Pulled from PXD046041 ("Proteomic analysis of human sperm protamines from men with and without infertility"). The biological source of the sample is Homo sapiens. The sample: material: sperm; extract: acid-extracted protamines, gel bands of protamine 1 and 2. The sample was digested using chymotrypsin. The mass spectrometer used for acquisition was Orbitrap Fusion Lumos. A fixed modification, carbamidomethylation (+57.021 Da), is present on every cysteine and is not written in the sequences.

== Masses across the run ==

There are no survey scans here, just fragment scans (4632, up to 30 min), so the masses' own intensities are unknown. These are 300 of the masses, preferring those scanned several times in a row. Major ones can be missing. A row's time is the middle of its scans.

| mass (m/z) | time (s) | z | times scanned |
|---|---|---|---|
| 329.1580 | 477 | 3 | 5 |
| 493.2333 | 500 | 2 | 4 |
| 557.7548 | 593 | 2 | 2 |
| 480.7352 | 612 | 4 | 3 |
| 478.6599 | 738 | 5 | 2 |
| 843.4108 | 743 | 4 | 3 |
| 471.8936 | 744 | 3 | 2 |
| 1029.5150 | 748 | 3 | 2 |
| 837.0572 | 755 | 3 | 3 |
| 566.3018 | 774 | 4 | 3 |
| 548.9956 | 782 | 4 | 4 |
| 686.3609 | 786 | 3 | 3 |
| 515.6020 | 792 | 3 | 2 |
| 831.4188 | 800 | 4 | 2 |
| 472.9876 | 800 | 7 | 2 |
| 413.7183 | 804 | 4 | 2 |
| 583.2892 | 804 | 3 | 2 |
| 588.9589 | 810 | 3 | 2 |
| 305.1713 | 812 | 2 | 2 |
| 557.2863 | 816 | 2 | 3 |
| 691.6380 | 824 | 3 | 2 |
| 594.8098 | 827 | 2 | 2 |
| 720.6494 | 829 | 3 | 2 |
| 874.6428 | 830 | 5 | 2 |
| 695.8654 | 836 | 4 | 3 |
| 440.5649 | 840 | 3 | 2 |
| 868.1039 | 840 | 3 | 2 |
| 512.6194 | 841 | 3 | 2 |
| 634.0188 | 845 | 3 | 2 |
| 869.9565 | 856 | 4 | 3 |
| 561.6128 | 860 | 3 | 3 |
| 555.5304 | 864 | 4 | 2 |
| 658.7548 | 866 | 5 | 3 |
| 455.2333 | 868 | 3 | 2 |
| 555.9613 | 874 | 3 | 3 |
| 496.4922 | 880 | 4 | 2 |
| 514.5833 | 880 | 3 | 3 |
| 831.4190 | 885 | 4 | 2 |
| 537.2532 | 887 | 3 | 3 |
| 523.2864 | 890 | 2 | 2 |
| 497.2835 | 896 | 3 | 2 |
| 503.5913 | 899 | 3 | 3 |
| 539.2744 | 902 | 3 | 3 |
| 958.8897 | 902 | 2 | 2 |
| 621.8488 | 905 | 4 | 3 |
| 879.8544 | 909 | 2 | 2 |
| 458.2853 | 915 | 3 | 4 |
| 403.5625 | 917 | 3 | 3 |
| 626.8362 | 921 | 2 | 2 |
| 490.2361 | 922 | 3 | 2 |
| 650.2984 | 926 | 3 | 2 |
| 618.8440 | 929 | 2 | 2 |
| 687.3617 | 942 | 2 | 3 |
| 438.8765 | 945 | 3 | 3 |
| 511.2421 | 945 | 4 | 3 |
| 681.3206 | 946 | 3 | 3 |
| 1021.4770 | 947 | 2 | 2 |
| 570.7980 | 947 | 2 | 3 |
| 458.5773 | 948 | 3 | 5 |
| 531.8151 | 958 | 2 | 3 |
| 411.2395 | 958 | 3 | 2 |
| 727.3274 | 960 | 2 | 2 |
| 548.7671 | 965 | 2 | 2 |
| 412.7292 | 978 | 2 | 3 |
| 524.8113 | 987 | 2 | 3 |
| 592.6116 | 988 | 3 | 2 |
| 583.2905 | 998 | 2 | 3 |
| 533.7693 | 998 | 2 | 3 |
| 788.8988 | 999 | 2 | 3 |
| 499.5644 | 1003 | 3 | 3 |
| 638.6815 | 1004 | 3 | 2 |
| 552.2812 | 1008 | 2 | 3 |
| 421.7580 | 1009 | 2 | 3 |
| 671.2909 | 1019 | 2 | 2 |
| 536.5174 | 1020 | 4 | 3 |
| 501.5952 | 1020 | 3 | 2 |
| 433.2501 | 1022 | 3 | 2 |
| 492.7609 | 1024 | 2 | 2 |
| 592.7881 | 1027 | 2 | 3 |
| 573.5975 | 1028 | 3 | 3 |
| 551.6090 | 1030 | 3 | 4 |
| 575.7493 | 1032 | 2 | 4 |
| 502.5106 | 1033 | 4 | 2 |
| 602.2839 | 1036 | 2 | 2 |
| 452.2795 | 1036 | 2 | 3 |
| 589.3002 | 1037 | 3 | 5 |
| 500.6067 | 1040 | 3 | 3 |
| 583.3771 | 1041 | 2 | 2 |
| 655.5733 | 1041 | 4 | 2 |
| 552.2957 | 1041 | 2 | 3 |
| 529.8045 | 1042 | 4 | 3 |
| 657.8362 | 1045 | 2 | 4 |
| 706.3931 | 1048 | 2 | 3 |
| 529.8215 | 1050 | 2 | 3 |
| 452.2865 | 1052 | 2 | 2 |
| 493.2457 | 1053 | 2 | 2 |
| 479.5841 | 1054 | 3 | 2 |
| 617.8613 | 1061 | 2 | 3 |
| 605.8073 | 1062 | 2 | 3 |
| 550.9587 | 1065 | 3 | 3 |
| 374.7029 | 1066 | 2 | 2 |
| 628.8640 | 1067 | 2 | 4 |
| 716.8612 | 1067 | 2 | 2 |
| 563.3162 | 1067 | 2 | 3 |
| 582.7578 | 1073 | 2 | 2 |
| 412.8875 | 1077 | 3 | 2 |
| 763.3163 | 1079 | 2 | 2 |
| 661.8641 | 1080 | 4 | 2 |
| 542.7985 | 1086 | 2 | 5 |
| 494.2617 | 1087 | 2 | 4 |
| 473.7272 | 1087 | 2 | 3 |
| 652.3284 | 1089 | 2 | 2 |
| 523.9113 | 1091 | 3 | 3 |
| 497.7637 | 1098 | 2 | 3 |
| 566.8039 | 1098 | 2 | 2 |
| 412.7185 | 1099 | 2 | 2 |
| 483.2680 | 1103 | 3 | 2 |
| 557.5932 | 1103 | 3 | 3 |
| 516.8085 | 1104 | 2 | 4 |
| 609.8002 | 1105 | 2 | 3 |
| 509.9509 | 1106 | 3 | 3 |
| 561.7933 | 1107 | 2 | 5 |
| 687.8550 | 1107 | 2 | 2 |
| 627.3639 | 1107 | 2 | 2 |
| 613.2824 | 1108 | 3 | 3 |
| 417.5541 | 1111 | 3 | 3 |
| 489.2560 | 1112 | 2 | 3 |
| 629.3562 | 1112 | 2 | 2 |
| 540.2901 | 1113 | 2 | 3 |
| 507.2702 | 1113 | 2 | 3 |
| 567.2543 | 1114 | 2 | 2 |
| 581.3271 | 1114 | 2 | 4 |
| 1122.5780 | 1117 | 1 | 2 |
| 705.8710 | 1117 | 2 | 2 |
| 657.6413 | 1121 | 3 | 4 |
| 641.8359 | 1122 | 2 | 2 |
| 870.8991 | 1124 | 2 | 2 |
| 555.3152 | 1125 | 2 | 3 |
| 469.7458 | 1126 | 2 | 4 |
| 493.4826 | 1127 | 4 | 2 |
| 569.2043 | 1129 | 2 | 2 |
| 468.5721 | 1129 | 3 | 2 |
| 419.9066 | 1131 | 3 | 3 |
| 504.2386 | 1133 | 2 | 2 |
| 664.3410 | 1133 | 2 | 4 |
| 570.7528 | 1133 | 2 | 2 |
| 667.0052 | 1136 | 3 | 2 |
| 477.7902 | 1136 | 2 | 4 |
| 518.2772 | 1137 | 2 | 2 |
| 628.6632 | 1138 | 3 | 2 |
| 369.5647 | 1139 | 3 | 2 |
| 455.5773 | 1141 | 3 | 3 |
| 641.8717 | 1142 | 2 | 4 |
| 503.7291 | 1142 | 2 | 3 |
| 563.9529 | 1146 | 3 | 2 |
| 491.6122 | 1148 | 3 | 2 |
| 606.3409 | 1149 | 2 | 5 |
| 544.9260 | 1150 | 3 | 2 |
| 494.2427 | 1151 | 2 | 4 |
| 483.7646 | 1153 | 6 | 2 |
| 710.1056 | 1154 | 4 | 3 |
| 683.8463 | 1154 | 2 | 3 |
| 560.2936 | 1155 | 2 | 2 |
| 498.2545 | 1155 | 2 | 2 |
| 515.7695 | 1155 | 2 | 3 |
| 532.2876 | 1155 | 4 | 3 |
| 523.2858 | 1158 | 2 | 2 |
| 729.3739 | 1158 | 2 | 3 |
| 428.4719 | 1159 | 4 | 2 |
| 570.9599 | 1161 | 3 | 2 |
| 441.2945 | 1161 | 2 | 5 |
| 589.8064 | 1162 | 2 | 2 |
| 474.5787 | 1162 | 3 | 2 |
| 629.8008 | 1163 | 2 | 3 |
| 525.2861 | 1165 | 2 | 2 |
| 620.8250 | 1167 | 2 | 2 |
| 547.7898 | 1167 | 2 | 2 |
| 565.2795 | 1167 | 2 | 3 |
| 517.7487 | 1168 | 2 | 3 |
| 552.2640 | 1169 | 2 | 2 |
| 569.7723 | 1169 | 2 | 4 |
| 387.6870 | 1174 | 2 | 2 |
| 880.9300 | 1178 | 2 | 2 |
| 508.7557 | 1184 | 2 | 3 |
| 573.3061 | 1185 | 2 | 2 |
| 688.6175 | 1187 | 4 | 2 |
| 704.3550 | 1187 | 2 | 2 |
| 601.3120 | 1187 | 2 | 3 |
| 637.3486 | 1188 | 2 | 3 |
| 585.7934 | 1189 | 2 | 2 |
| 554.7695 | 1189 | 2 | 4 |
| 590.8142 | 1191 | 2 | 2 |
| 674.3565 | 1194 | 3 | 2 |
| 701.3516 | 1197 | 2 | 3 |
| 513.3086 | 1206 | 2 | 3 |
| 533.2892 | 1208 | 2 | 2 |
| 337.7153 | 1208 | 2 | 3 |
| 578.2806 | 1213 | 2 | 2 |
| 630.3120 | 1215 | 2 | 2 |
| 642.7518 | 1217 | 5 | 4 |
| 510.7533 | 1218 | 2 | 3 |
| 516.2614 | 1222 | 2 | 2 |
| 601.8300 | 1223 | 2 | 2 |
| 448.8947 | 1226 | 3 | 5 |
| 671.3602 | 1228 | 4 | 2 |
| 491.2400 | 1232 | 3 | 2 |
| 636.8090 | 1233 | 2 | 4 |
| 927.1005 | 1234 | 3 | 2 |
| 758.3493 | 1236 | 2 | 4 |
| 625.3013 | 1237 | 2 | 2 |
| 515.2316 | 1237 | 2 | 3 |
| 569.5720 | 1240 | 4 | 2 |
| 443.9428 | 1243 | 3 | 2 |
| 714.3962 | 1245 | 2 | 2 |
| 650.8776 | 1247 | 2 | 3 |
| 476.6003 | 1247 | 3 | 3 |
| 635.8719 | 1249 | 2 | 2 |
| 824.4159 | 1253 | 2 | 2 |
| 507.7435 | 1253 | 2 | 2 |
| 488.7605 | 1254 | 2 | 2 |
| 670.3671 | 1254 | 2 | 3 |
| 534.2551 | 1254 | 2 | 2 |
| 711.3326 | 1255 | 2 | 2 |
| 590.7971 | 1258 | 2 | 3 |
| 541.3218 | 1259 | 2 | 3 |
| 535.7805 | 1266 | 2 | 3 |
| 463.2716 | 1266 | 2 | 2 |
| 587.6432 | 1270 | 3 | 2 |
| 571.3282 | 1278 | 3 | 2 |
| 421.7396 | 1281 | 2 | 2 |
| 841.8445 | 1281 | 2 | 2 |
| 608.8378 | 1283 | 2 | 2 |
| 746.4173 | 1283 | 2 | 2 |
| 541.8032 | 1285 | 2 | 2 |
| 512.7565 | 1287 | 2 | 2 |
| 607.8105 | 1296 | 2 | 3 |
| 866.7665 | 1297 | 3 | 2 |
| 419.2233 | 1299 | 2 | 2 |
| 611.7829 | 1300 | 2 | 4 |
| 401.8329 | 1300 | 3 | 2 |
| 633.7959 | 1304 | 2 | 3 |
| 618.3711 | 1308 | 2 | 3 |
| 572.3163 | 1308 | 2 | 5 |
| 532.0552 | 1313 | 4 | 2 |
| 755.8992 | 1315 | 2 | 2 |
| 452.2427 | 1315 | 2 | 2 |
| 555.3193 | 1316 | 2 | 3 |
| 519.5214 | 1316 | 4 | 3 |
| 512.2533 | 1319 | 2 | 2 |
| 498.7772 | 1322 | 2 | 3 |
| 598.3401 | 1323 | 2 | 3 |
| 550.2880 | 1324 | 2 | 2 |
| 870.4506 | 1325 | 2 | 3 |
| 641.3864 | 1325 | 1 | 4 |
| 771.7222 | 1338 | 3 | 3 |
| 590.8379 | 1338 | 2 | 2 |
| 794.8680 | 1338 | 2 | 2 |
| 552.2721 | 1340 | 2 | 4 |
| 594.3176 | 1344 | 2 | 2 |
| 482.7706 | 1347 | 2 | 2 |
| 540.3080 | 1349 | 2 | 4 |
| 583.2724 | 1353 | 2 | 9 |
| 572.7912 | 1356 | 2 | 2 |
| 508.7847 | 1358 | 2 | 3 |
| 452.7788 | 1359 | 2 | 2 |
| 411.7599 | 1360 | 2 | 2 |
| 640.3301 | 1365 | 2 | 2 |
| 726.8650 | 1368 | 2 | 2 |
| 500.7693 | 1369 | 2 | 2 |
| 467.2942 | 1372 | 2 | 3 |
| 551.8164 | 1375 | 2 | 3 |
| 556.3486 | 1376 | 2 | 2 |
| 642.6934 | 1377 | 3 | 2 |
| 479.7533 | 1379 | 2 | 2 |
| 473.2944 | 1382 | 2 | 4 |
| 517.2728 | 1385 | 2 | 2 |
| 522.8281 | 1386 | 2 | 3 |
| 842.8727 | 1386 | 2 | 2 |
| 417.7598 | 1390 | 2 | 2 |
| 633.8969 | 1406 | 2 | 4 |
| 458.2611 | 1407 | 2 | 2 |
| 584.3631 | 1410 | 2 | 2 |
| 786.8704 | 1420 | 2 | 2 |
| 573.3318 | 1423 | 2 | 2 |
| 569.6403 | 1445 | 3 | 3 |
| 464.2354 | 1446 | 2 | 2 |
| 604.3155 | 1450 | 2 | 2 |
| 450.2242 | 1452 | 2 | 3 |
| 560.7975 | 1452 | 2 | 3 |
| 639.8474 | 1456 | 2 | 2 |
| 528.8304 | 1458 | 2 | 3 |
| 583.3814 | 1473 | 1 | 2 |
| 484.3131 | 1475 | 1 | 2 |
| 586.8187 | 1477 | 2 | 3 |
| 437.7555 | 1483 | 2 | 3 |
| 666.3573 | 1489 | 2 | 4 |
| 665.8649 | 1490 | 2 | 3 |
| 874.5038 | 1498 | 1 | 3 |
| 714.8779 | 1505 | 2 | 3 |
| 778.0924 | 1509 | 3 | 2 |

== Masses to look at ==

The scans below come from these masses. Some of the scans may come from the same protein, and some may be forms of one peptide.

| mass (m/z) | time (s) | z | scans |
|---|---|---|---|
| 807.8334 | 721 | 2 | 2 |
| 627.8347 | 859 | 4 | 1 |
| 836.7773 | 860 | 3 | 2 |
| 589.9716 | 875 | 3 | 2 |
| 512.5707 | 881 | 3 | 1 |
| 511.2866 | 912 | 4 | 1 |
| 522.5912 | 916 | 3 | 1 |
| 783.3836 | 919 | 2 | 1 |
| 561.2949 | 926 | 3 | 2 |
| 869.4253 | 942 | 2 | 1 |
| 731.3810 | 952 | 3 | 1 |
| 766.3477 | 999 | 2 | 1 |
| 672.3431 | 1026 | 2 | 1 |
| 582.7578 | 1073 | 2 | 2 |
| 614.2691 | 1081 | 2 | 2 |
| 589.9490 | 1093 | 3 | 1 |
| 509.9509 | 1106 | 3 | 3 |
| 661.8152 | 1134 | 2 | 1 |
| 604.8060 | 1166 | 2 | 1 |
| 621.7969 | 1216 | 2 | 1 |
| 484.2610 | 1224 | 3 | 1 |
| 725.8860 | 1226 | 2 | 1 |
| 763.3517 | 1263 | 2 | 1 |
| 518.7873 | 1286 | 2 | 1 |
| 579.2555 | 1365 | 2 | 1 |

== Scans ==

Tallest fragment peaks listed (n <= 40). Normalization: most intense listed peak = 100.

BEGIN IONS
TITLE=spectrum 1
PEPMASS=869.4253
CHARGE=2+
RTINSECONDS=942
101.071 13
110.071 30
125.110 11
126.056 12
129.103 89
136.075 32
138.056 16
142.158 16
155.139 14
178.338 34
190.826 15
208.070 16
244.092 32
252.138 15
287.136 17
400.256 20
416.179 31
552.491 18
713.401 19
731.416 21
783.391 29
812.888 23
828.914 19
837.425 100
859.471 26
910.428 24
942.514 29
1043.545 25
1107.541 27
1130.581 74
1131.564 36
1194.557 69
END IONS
Peak identities: immonium Q at 101.071, b3 at 287.136, b4 at 416.179, y6-H2O at 713.401, y6 at 731.416, y13^2+ at 783.391, parent-CH4SO^2+ at 837.425, y7 at 859.471, y9-CH4SO at 1043.545, y9 at 1107.541, y10-CH4SO at 1130.581, y10 at 1194.557
Proposed peptide: TANEKSTM(ox)QELNSRL 0.99
Source protein: Keratin, type I cytoskeletal 9 (KRT9, P35527) (or a close relative), a common contaminant

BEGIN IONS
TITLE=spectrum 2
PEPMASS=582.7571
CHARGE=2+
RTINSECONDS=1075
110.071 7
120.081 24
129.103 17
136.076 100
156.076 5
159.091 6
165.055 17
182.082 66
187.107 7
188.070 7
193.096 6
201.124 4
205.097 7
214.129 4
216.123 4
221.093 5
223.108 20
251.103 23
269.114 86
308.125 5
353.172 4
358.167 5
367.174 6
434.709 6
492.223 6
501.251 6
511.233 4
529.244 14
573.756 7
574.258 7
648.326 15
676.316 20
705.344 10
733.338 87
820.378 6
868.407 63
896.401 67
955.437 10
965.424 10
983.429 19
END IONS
Peak identities: immonium F at 120.081, immonium Y at 136.076, y1 at 182.082, int GY-CO at 193.096, int FG at 205.097, b2 at 214.129, int GY at 221.093, y2-H2O at 251.103, y2 at 269.114, int GYS at 308.125, b9-H2O^2+ at 358.167, b9^2+ at 367.174, b11^2+ at 492.223, a7 at 501.251, b7-H2O at 511.233, b7 at 529.244, parent-H2O^2+ at 573.756, parent-H2O^2+ isotope at 574.258, a8 at 648.326, b8 at 676.316, a9 at 705.344, b9 at 733.338, a10 at 868.407, b10 at 896.401, a11 at 955.437, b11-H2O at 965.424, b11 at 983.429
Proposed peptide: GRGGGGSFGYSY 0.99
Source protein: Keratin, type I cytoskeletal 9 (KRT9, P35527) (or a close relative), a common contaminant

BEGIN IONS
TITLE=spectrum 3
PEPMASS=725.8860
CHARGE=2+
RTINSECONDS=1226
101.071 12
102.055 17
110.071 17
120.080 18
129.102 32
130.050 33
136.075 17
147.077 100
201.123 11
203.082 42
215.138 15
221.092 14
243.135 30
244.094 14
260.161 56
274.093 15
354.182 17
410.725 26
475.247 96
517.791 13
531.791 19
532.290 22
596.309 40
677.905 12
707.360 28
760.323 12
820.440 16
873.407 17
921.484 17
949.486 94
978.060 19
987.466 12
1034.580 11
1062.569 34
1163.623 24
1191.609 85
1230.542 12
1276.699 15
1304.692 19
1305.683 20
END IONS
Peak identities: immonium Q at 101.071, immonium E at 102.055, immonium H at 110.071, y1-NH3 at 130.050, y1 at 147.077, y2-NH3 at 243.135, y2 at 260.161, b6^2+ at 354.182, b7^2+ at 410.725, b8^2+ at 475.247, b9^2+ at 531.791, b9^2+ isotope at 532.290, b10^2+ at 596.309, b6 at 707.360, b7 at 820.440, a8 at 921.484, b8 at 949.486, a9 at 1034.580, b9 at 1062.569, a10 at 1163.623, b10 at 1191.609, a11 at 1276.699, b11 at 1304.692
Proposed peptide: RHGVQELEIELQ 0.99
Source protein: Keratin, type I cytoskeletal 9 (KRT9, P35527) (or a close relative), a common contaminant

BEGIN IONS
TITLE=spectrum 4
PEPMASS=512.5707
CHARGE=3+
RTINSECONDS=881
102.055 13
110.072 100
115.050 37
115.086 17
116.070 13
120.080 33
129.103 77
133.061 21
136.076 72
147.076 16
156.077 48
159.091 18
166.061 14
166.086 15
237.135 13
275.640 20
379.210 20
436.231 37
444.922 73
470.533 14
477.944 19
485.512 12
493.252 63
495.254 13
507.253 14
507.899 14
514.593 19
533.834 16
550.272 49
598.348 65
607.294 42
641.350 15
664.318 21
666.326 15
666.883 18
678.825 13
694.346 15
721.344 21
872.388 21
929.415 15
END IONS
Peak identities: immonium F at 120.080, immonium Y at 136.076, y1 at 166.086, y6^2+ at 275.640, y3 at 379.210, y4 at 436.231, y5 at 493.252, y6 at 550.272, y7 at 607.294, y8 at 664.318, y9 at 721.344, b8 at 872.388, b9 at 929.415
Proposed peptide: YSRFSSSGGGGGGGRF 0.99
Source protein: Keratin, type I cytoskeletal 9 (KRT9, P35527) (or a close relative), a common contaminant

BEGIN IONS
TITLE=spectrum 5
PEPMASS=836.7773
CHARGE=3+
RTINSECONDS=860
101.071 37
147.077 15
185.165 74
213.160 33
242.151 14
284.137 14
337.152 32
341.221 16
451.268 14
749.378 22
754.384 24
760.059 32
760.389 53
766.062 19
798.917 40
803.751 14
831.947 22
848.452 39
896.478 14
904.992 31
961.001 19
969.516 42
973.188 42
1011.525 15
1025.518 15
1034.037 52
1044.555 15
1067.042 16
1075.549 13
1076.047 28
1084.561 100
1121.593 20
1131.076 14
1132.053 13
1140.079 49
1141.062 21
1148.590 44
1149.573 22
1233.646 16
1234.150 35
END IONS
Peak identities: immonium Q at 101.071, y1 at 147.077, a2 at 185.165, b2 at 213.160, int LQ at 242.151, y2 at 284.137, b3 at 341.221, y12^2+ at 749.378, y19^3+ at 766.062, y13^2+ at 798.917, y14^2+ at 848.452, y15-NH3^2+ at 896.478, y15^2+ at 904.992, y16-NH3^2+ at 961.001, y16^2+ at 969.516, y17-NH3^2+ at 1025.518, y17^2+ at 1034.037, y18-H2O^2+ at 1075.549, y18-NH3^2+ at 1076.047, y18^2+ at 1084.561, y19-NH3^2+ at 1140.079, y19^2+ at 1148.590
Proposed peptide: VLQTEELVVNKQQRETKNSHQ 0.99
Source protein: Semenogelin-2 (SEMG2, Q02383)

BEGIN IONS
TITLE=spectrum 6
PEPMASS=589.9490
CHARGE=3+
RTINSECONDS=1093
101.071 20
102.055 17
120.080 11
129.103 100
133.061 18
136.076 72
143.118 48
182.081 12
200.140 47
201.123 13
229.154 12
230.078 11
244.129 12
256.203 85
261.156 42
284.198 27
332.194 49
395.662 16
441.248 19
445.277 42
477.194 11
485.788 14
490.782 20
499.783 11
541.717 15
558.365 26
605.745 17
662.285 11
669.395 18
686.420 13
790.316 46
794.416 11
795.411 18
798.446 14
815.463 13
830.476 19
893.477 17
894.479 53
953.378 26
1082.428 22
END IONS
Peak identities: immonium Q at 101.071, immonium E at 102.055, y1 at 133.061, immonium Y at 136.076, int AK at 200.140, b2 at 230.078, y2-NH3 at 244.129, y2 at 261.156, y3 at 332.194, b6^2+ at 395.662, y4 at 445.277, b7^2+ at 477.194, b8^2+ at 541.717, y5 at 558.365, b9^2+ at 605.745, b10^2+ at 662.285, y6-NH3 at 669.395, y6 at 686.420, b6 at 790.316, y7 at 815.463, b7 at 953.378, b8 at 1082.428
Proposed peptide: NDM(ox)RQEYEQLIAKN 0.99
Source protein: Keratin, type I cytoskeletal 9 (KRT9, P35527) (or a close relative), a common contaminant

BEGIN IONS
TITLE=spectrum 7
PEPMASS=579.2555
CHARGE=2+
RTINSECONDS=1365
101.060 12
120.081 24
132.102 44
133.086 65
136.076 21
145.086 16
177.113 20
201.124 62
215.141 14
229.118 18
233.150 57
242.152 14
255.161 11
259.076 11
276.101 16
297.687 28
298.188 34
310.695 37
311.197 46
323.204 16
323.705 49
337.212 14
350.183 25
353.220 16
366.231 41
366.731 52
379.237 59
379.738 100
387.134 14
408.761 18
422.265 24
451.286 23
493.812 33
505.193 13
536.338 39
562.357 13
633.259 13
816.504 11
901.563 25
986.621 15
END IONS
Peak identities: y1 at 132.102, immonium Y at 136.076, a2 at 201.124, y2-H2O at 215.141, b2 at 229.118, y2 at 233.150, b4 at 505.193, b5 at 633.259
Proposed peptide: DLEM(ox)QYETL 0.99
Source protein: Keratin, type I cytoskeletal 9 (KRT9, P35527) (or a close relative), a common contaminant

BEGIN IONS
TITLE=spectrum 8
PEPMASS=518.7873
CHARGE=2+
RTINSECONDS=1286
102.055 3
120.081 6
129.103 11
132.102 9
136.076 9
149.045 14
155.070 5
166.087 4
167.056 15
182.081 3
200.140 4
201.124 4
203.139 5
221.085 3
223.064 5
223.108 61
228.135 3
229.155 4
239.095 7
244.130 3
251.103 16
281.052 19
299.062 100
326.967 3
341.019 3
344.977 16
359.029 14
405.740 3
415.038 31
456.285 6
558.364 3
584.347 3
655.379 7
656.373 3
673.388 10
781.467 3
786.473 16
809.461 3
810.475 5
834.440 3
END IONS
Peak identities: y1 at 132.102, immonium Y at 136.076, y2 at 203.139, a2 at 223.108, b2 at 251.103, int LDKV at 456.285, y5 at 558.364, y6-H2O at 655.379, y6 at 673.388, y7 at 786.473, b7 at 834.440
Proposed peptide: SYLDKVQAL 0.99
Source protein: Keratin, type I cytoskeletal 9 (KRT9, P35527) (or a close relative), a common contaminant

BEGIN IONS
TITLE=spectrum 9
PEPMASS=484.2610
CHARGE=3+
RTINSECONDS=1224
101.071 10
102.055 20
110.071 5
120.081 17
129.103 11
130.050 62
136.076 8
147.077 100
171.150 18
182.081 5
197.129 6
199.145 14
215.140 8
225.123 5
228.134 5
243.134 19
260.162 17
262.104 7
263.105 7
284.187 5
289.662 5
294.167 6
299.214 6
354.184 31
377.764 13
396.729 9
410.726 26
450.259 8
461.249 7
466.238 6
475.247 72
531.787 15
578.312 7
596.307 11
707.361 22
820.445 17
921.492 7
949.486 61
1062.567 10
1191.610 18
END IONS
The same neutral mass as scan 3, at another charge and at about the same time. The peaks in common include scan 3's b8, b8^2+, b9, b9^2+, b10, b10^2+, y1 and y2.
Peak identities: immonium Q at 101.071, immonium E at 102.055, immonium H at 110.071, y1-NH3 at 130.050, y1 at 147.077, int VQ at 228.134, y2-NH3 at 243.134, y2 at 260.162, b5^2+ at 289.662, b2 at 294.167, b6^2+ at 354.184, b7^2+ at 410.726, b4 at 450.259, b8-H2O^2+ at 466.238, b8^2+ at 475.247, b9^2+ at 531.787, b5 at 578.312, b10^2+ at 596.307, b6 at 707.361, b7 at 820.445, a8 at 921.492, b8 at 949.486, b9 at 1062.567, b10 at 1191.610
Proposed peptide: RHGVQELEIELQ 0.99
Source protein: Keratin, type I cytoskeletal 9 (KRT9, P35527) (or a close relative), a common contaminant

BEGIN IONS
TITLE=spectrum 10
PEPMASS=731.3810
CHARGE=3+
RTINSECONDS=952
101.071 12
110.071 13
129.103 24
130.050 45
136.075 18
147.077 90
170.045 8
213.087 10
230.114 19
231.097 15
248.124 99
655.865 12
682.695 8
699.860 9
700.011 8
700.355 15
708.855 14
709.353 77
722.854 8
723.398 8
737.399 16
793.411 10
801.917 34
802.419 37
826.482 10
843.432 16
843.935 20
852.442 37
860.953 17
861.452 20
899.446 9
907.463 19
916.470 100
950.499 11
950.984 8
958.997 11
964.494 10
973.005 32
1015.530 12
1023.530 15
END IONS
Peak identities: immonium Q at 101.071, y1-NH3 at 130.050, immonium Y at 136.075, y1 at 147.077, y2-H2O at 230.114, y2-NH3 at 231.097, y2 at 248.124, b11^2+ at 655.865, b12^2+ at 737.399, b13-NH3^2+ at 793.411, b13^2+ at 801.917, b13^2+ isotope at 802.419, b14-H2O^2+ at 843.432, b14-NH3^2+ at 843.935, b14^2+ at 852.442, b15-H2O^2+ at 907.463, b15^2+ at 916.470, b16-NH3^2+ at 964.494, b16^2+ at 973.005, b17^2+ at 1023.530
Proposed peptide: IAKNRKDIENQYETQITQ 0.90
Source protein: Keratin, type I cytoskeletal 9 (KRT9, P35527) (or a close relative), a common contaminant

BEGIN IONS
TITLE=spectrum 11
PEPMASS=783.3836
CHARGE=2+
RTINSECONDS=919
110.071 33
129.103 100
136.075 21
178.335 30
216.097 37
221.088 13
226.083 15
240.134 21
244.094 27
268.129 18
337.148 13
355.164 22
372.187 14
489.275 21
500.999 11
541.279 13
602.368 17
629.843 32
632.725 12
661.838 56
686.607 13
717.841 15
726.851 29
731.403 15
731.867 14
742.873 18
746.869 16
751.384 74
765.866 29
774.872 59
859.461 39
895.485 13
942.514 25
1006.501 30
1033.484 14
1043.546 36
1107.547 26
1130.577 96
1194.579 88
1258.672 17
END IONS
Relative to scan 1, the neutral mass is about 172.08 Da lighter. Shared peaks include scan 1's y6, y7, y9 and y10. Shifted by that mass: scan 1's b4 to 244.094 (b2 here).
Peak identities: a2 at 216.097, b2-H2O at 226.083, b2 at 244.094, b3-NH3 at 355.164, b3 at 372.187, y4 at 489.275, y5 at 602.368, y11-CH4SO^2+ at 629.843, y11^2+ at 661.838, b12^2+ at 717.841, y6 at 731.403, parent-CH4SO^2+ at 751.384, parent-NH3^2+ at 774.872, y7 at 859.461, y8 at 1006.501, y9-CH4SO at 1043.546, y9 at 1107.547, y10-CH4SO at 1130.577, y10 at 1194.579, y11-CH4SO at 1258.672
Proposed peptide: NEKSTM(ox)QELNSRL 0.99
Source protein: Keratin, type I cytoskeletal 9 (KRT9, P35527) (or a close relative), a common contaminant

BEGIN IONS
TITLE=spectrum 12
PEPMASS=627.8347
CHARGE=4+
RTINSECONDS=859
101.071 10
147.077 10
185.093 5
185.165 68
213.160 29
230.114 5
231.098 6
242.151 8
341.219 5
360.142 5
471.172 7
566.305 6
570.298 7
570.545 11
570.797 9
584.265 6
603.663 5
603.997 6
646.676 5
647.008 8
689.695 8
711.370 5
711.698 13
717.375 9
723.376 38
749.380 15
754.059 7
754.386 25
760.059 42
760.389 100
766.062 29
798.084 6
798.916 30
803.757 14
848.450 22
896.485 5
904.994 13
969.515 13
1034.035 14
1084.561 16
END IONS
Same neutral mass as scan 5, in a different charge state and at about the same time. Shared peaks include scan 5's y12^2+, y13^2+, y14^2+, y15^2+, y16^2+, y17^2+, y18^2+ and y19^3+.
Peak identities: immonium Q at 101.071, y1 at 147.077, a2 at 185.165, b2 at 213.160, int QT at 230.114, int TE at 231.098, int LQ at 242.151, b3 at 341.219, int TEE at 360.142, y15^3+ at 603.663, y15^3+ isotope at 603.997, y16^3+ at 646.676, y16^3+ isotope at 647.008, y17^3+ at 689.695, y18^3+ at 723.376, y12^2+ at 749.380, y19^3+ at 766.062, y13^2+ at 798.916, y20^3+ at 803.757, y14^2+ at 848.450, y15-NH3^2+ at 896.485, y15^2+ at 904.994, y16^2+ at 969.515, y17^2+ at 1034.035, y18^2+ at 1084.561
Proposed peptide: VLQTEELVVNKQQRETKNSHQ 0.99
Source protein: Semenogelin-2 (SEMG2, Q02383)

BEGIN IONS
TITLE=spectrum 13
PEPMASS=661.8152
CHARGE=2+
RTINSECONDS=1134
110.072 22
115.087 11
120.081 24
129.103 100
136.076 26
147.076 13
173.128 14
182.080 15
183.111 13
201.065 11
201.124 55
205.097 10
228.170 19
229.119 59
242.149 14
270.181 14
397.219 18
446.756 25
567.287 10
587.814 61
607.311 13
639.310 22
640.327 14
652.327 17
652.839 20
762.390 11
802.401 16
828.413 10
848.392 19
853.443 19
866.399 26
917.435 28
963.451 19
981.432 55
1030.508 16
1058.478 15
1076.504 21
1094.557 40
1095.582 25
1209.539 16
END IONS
Peak identities: a2 at 201.124, b2 at 229.119, y7-CH4SO at 802.401, b7 at 828.413, y7-H2O at 848.392, y7 at 866.399, y8-CH4SO at 917.435, y8 at 981.432, y9-CH4SO at 1030.508, b9-H2O at 1058.478, b9 at 1076.504, y10 at 1209.539
Proposed peptide: LDIDNTRM(ox)TLD 0.99
Source protein: Keratin, type I cytoskeletal 9 (KRT9, P35527) (or a close relative), a common contaminant

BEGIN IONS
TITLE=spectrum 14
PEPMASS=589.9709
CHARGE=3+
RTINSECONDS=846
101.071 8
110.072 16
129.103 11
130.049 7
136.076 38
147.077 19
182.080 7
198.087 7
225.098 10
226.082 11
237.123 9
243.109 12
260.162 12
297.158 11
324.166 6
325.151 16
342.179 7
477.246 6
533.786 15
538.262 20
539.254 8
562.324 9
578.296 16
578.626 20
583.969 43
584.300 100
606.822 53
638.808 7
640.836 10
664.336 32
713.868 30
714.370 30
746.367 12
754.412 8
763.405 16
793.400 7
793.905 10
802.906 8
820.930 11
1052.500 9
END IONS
Peak identities: a1 at 101.071, immonium H at 110.072, y1-NH3 at 130.049, y1 at 147.077, b2-H2O at 225.098, b2-NH3 at 226.082, b2 at 243.109, y2 at 260.162, b3-H2O at 324.166, b3-NH3 at 325.151, b3 at 342.179, b5-H2O at 538.262, b5-NH3 at 539.254, y5 at 562.324, parent-H2O^3+ at 583.969, parent-NH3^3+ at 584.300, y10^2+ at 606.822, b11-NH3^2+ at 638.808, y11^2+ at 664.336, y12^2+ at 713.868, y12^2+ isotope at 714.370, b13-NH3^2+ at 746.367, y13^2+ at 763.405, b14-NH3^2+ at 802.906, b9-NH3 at 1052.500
Proposed peptide: QNVVDVREEHSSKLQ 0.99
Source protein: Semenogelin-2 (SEMG2, Q02383)

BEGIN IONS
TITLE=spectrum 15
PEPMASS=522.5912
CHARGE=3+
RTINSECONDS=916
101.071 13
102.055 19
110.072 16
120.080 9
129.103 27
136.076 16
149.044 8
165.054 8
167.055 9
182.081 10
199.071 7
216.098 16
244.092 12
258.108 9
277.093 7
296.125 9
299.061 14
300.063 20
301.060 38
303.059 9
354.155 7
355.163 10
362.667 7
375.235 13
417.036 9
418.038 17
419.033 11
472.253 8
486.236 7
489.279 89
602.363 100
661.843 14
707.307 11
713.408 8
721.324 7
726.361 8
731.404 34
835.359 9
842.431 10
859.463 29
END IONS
The same neutral mass as scan 11, at another charge and at about the same time. Recurring here: that scan's b2, y4, y5, y6, y7 and y11^2+.
Peak identities: immonium Q at 101.071, immonium E at 102.055, a2 at 216.098, b2 at 244.092, int QE at 258.108, b6^2+ at 354.155, b3-NH3 at 355.163, y3 at 375.235, y4-NH3 at 472.253, y4 at 489.279, y5 at 602.363, y11^2+ at 661.843, b6 at 707.307, y12^2+ at 726.361, y6 at 731.404, b7 at 835.359, y7-NH3 at 842.431, y7 at 859.463
Proposed peptide: NEKSTM(ox)QELNSRL 0.99
Source protein: Keratin, type I cytoskeletal 9 (KRT9, P35527) (or a close relative), a common contaminant

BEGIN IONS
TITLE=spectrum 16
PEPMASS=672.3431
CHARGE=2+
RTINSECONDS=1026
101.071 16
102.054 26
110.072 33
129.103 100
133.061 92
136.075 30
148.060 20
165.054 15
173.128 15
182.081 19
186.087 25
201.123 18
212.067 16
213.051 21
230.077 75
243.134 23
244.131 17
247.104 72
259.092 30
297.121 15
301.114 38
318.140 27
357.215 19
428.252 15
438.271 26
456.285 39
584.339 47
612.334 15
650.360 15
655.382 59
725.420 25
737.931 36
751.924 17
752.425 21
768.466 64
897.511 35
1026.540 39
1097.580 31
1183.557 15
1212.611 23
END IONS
Peak identities: immonium Q at 101.071, immonium E at 102.054, y1 at 133.061, int AN at 186.087, a2 at 201.123, y2-NH3 at 230.077, int LE at 243.134, int DK at 244.131, y2 at 247.104, int EE at 259.092, y3-NH3 at 301.114, y3 at 318.140, b3 at 357.215, b4-H2O at 438.271, b4 at 456.285, b5 at 584.339, b6 at 655.382, b7 at 768.466, b8 at 897.511, b9 at 1026.540, b10 at 1097.580
Proposed peptide: LDKVQALEEANN 0.99
Source protein: Keratin, type I cytoskeletal 9 (KRT9, P35527) (or a close relative), a common contaminant

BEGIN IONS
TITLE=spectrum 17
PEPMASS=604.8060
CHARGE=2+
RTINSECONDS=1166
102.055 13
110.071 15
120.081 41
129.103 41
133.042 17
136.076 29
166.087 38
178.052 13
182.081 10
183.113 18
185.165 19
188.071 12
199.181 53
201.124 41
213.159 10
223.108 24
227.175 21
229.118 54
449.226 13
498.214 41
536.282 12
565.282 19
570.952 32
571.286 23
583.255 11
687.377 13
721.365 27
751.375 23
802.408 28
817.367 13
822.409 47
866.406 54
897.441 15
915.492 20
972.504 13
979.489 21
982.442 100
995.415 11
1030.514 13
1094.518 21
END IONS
Peak identities: a2 at 201.124, b2 at 229.118, y4 at 536.282, y6-CH4SO at 687.377, y6 at 751.375, y7-CH4SO at 802.408, y7 at 866.406, y8-CH4SO at 915.492, y8 at 979.489, y9-CH4SO at 1030.514, y9 at 1094.518
Proposed peptide: LDIDNTRM(ox)TL isolated at M+1 0.99
Source protein: Keratin, type I cytoskeletal 9 (KRT9, P35527) (or a close relative), a common contaminant

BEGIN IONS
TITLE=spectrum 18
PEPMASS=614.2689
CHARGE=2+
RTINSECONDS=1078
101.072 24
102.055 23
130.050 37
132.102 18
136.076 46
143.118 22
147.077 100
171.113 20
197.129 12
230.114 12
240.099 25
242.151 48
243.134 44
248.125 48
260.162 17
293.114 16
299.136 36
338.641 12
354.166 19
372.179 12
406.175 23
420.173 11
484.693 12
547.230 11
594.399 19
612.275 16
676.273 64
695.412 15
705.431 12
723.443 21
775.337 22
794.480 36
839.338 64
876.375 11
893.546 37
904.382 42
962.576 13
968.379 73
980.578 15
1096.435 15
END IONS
Peak identities: immonium Q at 101.072, immonium E at 102.055, y1 at 132.102, immonium Y at 136.076, y2-H2O at 242.151, y2-NH3 at 243.134, y2 at 260.162, b5^2+ at 338.641, y3-NH3 at 372.179, b6^2+ at 420.173, b7^2+ at 484.693, b4 at 547.230, b5-CH4SO at 612.275, b5 at 676.273, b6-CH4SO at 775.337, b6 at 839.338, b7-CH4SO at 904.382, b7 at 968.379, b8 at 1096.435
Proposed peptide: DM(ox)RQEYEQL 0.99
Source protein: Keratin, type I cytoskeletal 9 (KRT9, P35527) (or a close relative), a common contaminant

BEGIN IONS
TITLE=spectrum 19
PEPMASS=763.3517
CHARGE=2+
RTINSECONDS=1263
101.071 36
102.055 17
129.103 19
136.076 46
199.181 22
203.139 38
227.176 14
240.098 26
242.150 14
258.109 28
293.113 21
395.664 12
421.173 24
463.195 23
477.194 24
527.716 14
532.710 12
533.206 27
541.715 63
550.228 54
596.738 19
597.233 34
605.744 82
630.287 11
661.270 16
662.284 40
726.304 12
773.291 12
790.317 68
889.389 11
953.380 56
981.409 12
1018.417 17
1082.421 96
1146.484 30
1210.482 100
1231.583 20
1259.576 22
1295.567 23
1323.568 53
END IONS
Against scan 6, this peptide measures about 242.14 Da lighter. Recurring here: that scan's b6, b6^2+, b7, b7^2+, b8, b8^2+, b9^2+ and b10^2+. Moved by the same mass: that scan's y4 to 203.139 (y2 here).
Peak identities: immonium Q at 101.071, immonium E at 102.055, immonium Y at 136.076, int LI-CO at 199.181, y2 at 203.139, int LI at 227.176, int QE-H2O at 240.098, int QL at 242.150, int QE at 258.109, int EY at 293.113, b6^2+ at 395.664, int QEY at 421.173, b7^2+ at 477.194, b8-H2O^2+ at 532.710, b8^2+ at 541.715, b9-H2O^2+ at 596.738, b9-NH3^2+ at 597.233, b9^2+ at 605.744, b5 at 661.270, b10^2+ at 662.284, b6-NH3 at 773.291, b6 at 790.317, b7 at 953.380, b8 at 1082.421, b9-CH4SO at 1146.484, b9 at 1210.482, b10-CH4SO at 1259.576, a10 at 1295.567, b10 at 1323.568
Proposed peptide: NDM(ox)RQEYEQLIA 0.99
Source protein: Keratin, type I cytoskeletal 9 (KRT9, P35527) (or a close relative), a common contaminant

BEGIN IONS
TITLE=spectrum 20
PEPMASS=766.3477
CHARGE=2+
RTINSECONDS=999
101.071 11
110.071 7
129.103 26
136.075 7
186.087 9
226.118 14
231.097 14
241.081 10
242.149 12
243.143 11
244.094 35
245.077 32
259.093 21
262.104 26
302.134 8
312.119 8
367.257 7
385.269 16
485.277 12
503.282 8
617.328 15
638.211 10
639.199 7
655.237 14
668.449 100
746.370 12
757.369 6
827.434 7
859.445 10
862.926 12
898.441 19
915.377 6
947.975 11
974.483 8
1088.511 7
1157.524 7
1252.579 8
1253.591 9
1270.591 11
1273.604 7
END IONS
Peak identities: immonium Q at 101.071, int AN at 186.087, a2 at 231.097, b2-H2O at 241.081, int IQ at 242.149, int NK at 243.143, y2-H2O at 244.094, y2-NH3 at 245.077, b2 at 259.093, y2 at 262.104, a3 at 302.134, b3-H2O at 312.119, y4-H2O at 485.277, y4 at 503.282, y5 at 617.328, b6-H2O at 655.237, y6 at 746.370, y7 at 859.445, b8 at 915.377, y8 at 974.483, y9 at 1088.511, b10 at 1157.524, b11-H2O at 1252.579, b11-H2O isotope at 1253.591, b11 at 1270.591, y11 at 1273.604
Proposed peptide: EEANNDLENKIQD 0.99
Source protein: Keratin, type I cytoskeletal 9 (KRT9, P35527) (or a close relative), a common contaminant

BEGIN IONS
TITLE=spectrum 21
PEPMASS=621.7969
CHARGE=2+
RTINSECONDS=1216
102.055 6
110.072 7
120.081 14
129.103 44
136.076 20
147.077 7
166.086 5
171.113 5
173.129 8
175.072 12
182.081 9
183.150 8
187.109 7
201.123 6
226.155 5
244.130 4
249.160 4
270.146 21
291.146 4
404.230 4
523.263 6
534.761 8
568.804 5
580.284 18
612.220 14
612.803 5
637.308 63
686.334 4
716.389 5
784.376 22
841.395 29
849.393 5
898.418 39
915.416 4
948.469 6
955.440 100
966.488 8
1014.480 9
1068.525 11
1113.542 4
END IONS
Peak identities: immonium F at 120.081, a2 at 147.077, y1 at 166.086, int LG at 171.113, int SL-CO at 173.129, b2 at 175.072, int SL at 201.123, b3-H2O at 270.146, y5 at 523.263, y12^2+ at 534.761, y6 at 580.284, y7 at 637.308, y8 at 784.376, y9 at 841.395, y10 at 898.418, y11 at 955.440, y12 at 1068.525
Proposed peptide: SSLGGGFGGGSRGF 0.99
Source protein: Keratin, type I cytoskeletal 9 (KRT9, P35527) (or a close relative), a common contaminant

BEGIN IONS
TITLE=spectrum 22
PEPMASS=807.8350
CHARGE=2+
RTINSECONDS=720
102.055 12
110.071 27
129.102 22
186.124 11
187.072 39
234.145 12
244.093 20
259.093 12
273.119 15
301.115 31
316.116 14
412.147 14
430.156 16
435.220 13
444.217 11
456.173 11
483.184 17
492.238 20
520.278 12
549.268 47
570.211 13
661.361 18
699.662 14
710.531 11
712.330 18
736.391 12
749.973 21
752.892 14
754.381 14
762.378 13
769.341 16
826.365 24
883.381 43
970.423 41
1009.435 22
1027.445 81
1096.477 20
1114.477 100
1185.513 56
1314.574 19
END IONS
Peak identities: immonium E at 102.055, int GK at 186.124, int GE at 187.072, y2 at 234.145, int GGE at 244.093, int EE at 259.093, a4 at 273.119, b4 at 301.115, int GEE at 316.116, b5-H2O at 412.147, b5 at 430.156, y5 at 435.220, b6-H2O at 483.184, y6 at 492.238, y7 at 549.268, b7-H2O at 570.211, y8 at 712.330, y9 at 769.341, y10 at 826.365, y11 at 883.381, y12 at 970.423, y13-H2O at 1009.435, y13 at 1027.445, y14-H2O at 1096.477, y14 at 1114.477, y15 at 1185.513, y16 at 1314.574
Proposed peptide: GGGEEASGSGGGYGGGSGKS 0.99
Source protein: Keratin, type I cytoskeletal 9 (KRT9, P35527) (or a close relative), a common contaminant

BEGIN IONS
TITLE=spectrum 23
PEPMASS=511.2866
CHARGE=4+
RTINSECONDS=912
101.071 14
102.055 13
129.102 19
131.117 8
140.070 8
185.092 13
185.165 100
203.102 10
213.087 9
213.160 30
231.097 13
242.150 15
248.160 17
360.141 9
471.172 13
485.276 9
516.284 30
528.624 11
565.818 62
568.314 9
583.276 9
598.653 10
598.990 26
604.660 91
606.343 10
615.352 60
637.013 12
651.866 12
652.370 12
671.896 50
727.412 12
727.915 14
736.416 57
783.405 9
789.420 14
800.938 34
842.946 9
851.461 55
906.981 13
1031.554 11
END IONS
Against scan 12, this peptide measures about 466.19 Da lighter. Shared peaks include that scan's b2. Moved by the same mass, divided by the ion's charge: scan 12's y12^2+ to 516.284 (y8^2+ here), y13^2+ to 565.818 (y9^2+ here), y14^2+ to 615.352 (y10^2+ here), y15^2+ to 671.896 (y11^2+ here), y16^2+ to 736.416 (y12^2+ here).
Peak identities: immonium Q at 101.071, immonium E at 102.055, y1-H2O at 129.102, a2 at 185.165, int TE-CO at 203.102, int TE-H2O at 213.087, b2 at 213.160, int TE at 231.097, int LQ at 242.150, y2 at 248.160, int TEE at 360.141, y8^2+ at 516.284, y9^2+ at 565.818, b15^3+ at 598.990, y10-H2O^2+ at 606.343, y10^2+ at 615.352, y11^2+ at 671.896, y12-H2O^2+ at 727.412, y12-H2O^2+ isotope at 727.915, y12^2+ at 736.416, y6 at 789.420, y13^2+ at 800.938, y14-NH3^2+ at 842.946, y14^2+ at 851.461, y15-NH3^2+ at 906.981, y8 at 1031.554
Proposed peptide: VLQTEELVVNKQQRETK 0.99
Source protein: Semenogelin-2 (SEMG2, Q02383)

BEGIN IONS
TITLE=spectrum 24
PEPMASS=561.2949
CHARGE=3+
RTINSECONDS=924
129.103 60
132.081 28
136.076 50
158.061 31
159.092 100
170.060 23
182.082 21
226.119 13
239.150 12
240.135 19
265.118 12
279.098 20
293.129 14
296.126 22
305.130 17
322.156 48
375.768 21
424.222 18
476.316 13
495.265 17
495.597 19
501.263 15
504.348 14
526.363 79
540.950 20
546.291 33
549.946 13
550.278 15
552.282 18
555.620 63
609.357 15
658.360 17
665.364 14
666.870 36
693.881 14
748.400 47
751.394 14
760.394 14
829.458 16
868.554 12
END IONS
Peak identities: immonium Y at 136.076, immonium W at 159.092, y1 at 182.082, int GPA at 226.119, int PAA at 240.135, y2-NH3 at 279.098, y2 at 296.126, a2 at 322.156, y3 at 424.222, y4 at 552.282, parent-NH3^3+ at 555.620, y11^2+ at 609.357, y12-NH3^2+ at 658.360, y5 at 665.364, y12^2+ at 666.870, b12^2+ at 693.881, y13^2+ at 748.400
Proposed peptide: WYDKKGPAAIQKNY 0.99
Source protein: Keratin, type I cytoskeletal 9 (KRT9, P35527) (or a close relative), a common contaminant

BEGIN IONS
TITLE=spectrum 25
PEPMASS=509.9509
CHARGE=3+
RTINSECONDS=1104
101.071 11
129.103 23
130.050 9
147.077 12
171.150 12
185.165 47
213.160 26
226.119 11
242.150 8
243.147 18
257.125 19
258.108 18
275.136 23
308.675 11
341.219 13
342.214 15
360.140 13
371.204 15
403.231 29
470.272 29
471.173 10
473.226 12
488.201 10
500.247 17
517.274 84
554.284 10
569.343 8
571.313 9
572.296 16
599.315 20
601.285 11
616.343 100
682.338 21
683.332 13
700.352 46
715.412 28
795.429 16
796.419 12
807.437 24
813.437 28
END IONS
Relative to scan 23, the neutral mass is about 514.29 Da lighter. Recurring here: scan 23's b2. Moved by the same mass, divided by the ion's charge: scan 23's y6 to 275.136 (y2 here), y8 to 517.274 (y4 here), y9^2+ to 308.675 (y5^2+ here).
Peak identities: immonium Q at 101.071, y1-NH3 at 130.050, y1 at 147.077, a2 at 185.165, b2 at 213.160, int LQ at 242.150, int NK at 243.147, y2-H2O at 257.125, y2-NH3 at 258.108, y2 at 275.136, y5^2+ at 308.675, b3 at 341.219, int VNK at 342.214, int TEE at 360.140, int NKQ at 371.204, y3 at 403.231, y8-H2O^2+ at 470.272, int TEEL at 473.226, int QTEE at 488.201, y4-NH3 at 500.247, y4 at 517.274, b5-NH3 at 554.284, b5 at 571.313, y5-NH3 at 599.315, y5 at 616.343, b6-H2O at 682.338, b6-NH3 at 683.332, b6 at 700.352, y6 at 715.412, b7-H2O at 795.429, b7 at 813.437
Proposed peptide: VLQTEELVVNKQQ 0.99
Source protein: Semenogelin-2 (SEMG2, Q02383)

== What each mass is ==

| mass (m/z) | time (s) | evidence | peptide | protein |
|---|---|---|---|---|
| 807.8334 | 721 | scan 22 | GGGEEASGSGGGYGGGSGKS | KRT9 (or a close relative), a contaminant |
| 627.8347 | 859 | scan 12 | VLQTEELVVNKQQRETKNSHQ | SEMG2 |
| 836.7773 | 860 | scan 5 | VLQTEELVVNKQQRETKNSHQ | SEMG2 |
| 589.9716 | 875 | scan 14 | QNVVDVREEHSSKLQ | SEMG2 |
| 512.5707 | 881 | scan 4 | YSRFSSSGGGGGGGRF | KRT9 (or a close relative), a contaminant |
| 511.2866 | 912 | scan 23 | VLQTEELVVNKQQRETK | SEMG2 |
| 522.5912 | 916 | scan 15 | NEKSTM(ox)QELNSRL | KRT9 (or a close relative), a contaminant |
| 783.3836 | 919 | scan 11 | NEKSTM(ox)QELNSRL | KRT9 (or a close relative), a contaminant |
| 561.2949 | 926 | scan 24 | WYDKKGPAAIQKNY | KRT9 (or a close relative), a contaminant |
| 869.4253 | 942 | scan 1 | TANEKSTM(ox)QELNSRL | KRT9 (or a close relative), a contaminant |
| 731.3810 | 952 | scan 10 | IAKNRKDIENQYETQITQ | KRT9 (or a close relative), a contaminant |
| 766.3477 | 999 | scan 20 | EEANNDLENKIQD | KRT9 (or a close relative), a contaminant |
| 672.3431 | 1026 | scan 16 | LDKVQALEEANN | KRT9 (or a close relative), a contaminant |
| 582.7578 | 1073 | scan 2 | GRGGGGSFGYSY | KRT9 (or a close relative), a contaminant |
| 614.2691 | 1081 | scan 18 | DM(ox)RQEYEQL | KRT9 (or a close relative), a contaminant |
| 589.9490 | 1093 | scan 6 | NDM(ox)RQEYEQLIAKN | KRT9 (or a close relative), a contaminant |
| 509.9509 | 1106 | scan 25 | VLQTEELVVNKQQ | SEMG2 |
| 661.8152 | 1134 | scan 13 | LDIDNTRM(ox)TLD | KRT9 (or a close relative), a contaminant |
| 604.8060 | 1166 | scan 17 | LDIDNTRM(ox)TL isolated at M+1 | KRT9 (or a close relative), a contaminant |
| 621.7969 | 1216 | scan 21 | SSLGGGFGGGSRGF | KRT9 (or a close relative), a contaminant |
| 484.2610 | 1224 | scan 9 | RHGVQELEIELQ | KRT9 (or a close relative), a contaminant |
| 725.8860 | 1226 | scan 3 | RHGVQELEIELQ | KRT9 (or a close relative), a contaminant |
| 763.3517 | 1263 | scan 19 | NDM(ox)RQEYEQLIA | KRT9 (or a close relative), a contaminant |
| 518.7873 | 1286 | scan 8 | SYLDKVQAL | KRT9 (or a close relative), a contaminant |
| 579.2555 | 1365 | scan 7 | DLEM(ox)QYETL | KRT9 (or a close relative), a contaminant |

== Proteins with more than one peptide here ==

- Scans 1, 2, 3, 4, 6, 7, 8, 9, 10, 11, 13, 15, 16, 17, 18, 19, 20, 21, 22 and 24: 18 peptides of Keratin, type I cytoskeletal 9 (KRT9, P35527), a common contaminant. These scans cover residues 32-47, 62-73, 84-97, 150-164, 166-201, 227-237, 273-281, 324-351, 374-385 and 601-620 of its 623 residues.
- Scans 5, 12, 14, 23 and 25: 4 peptides of Semenogelin-2 (SEMG2, Q02383). These scans cover residues 195-215 and 221-235 of its 582 residues.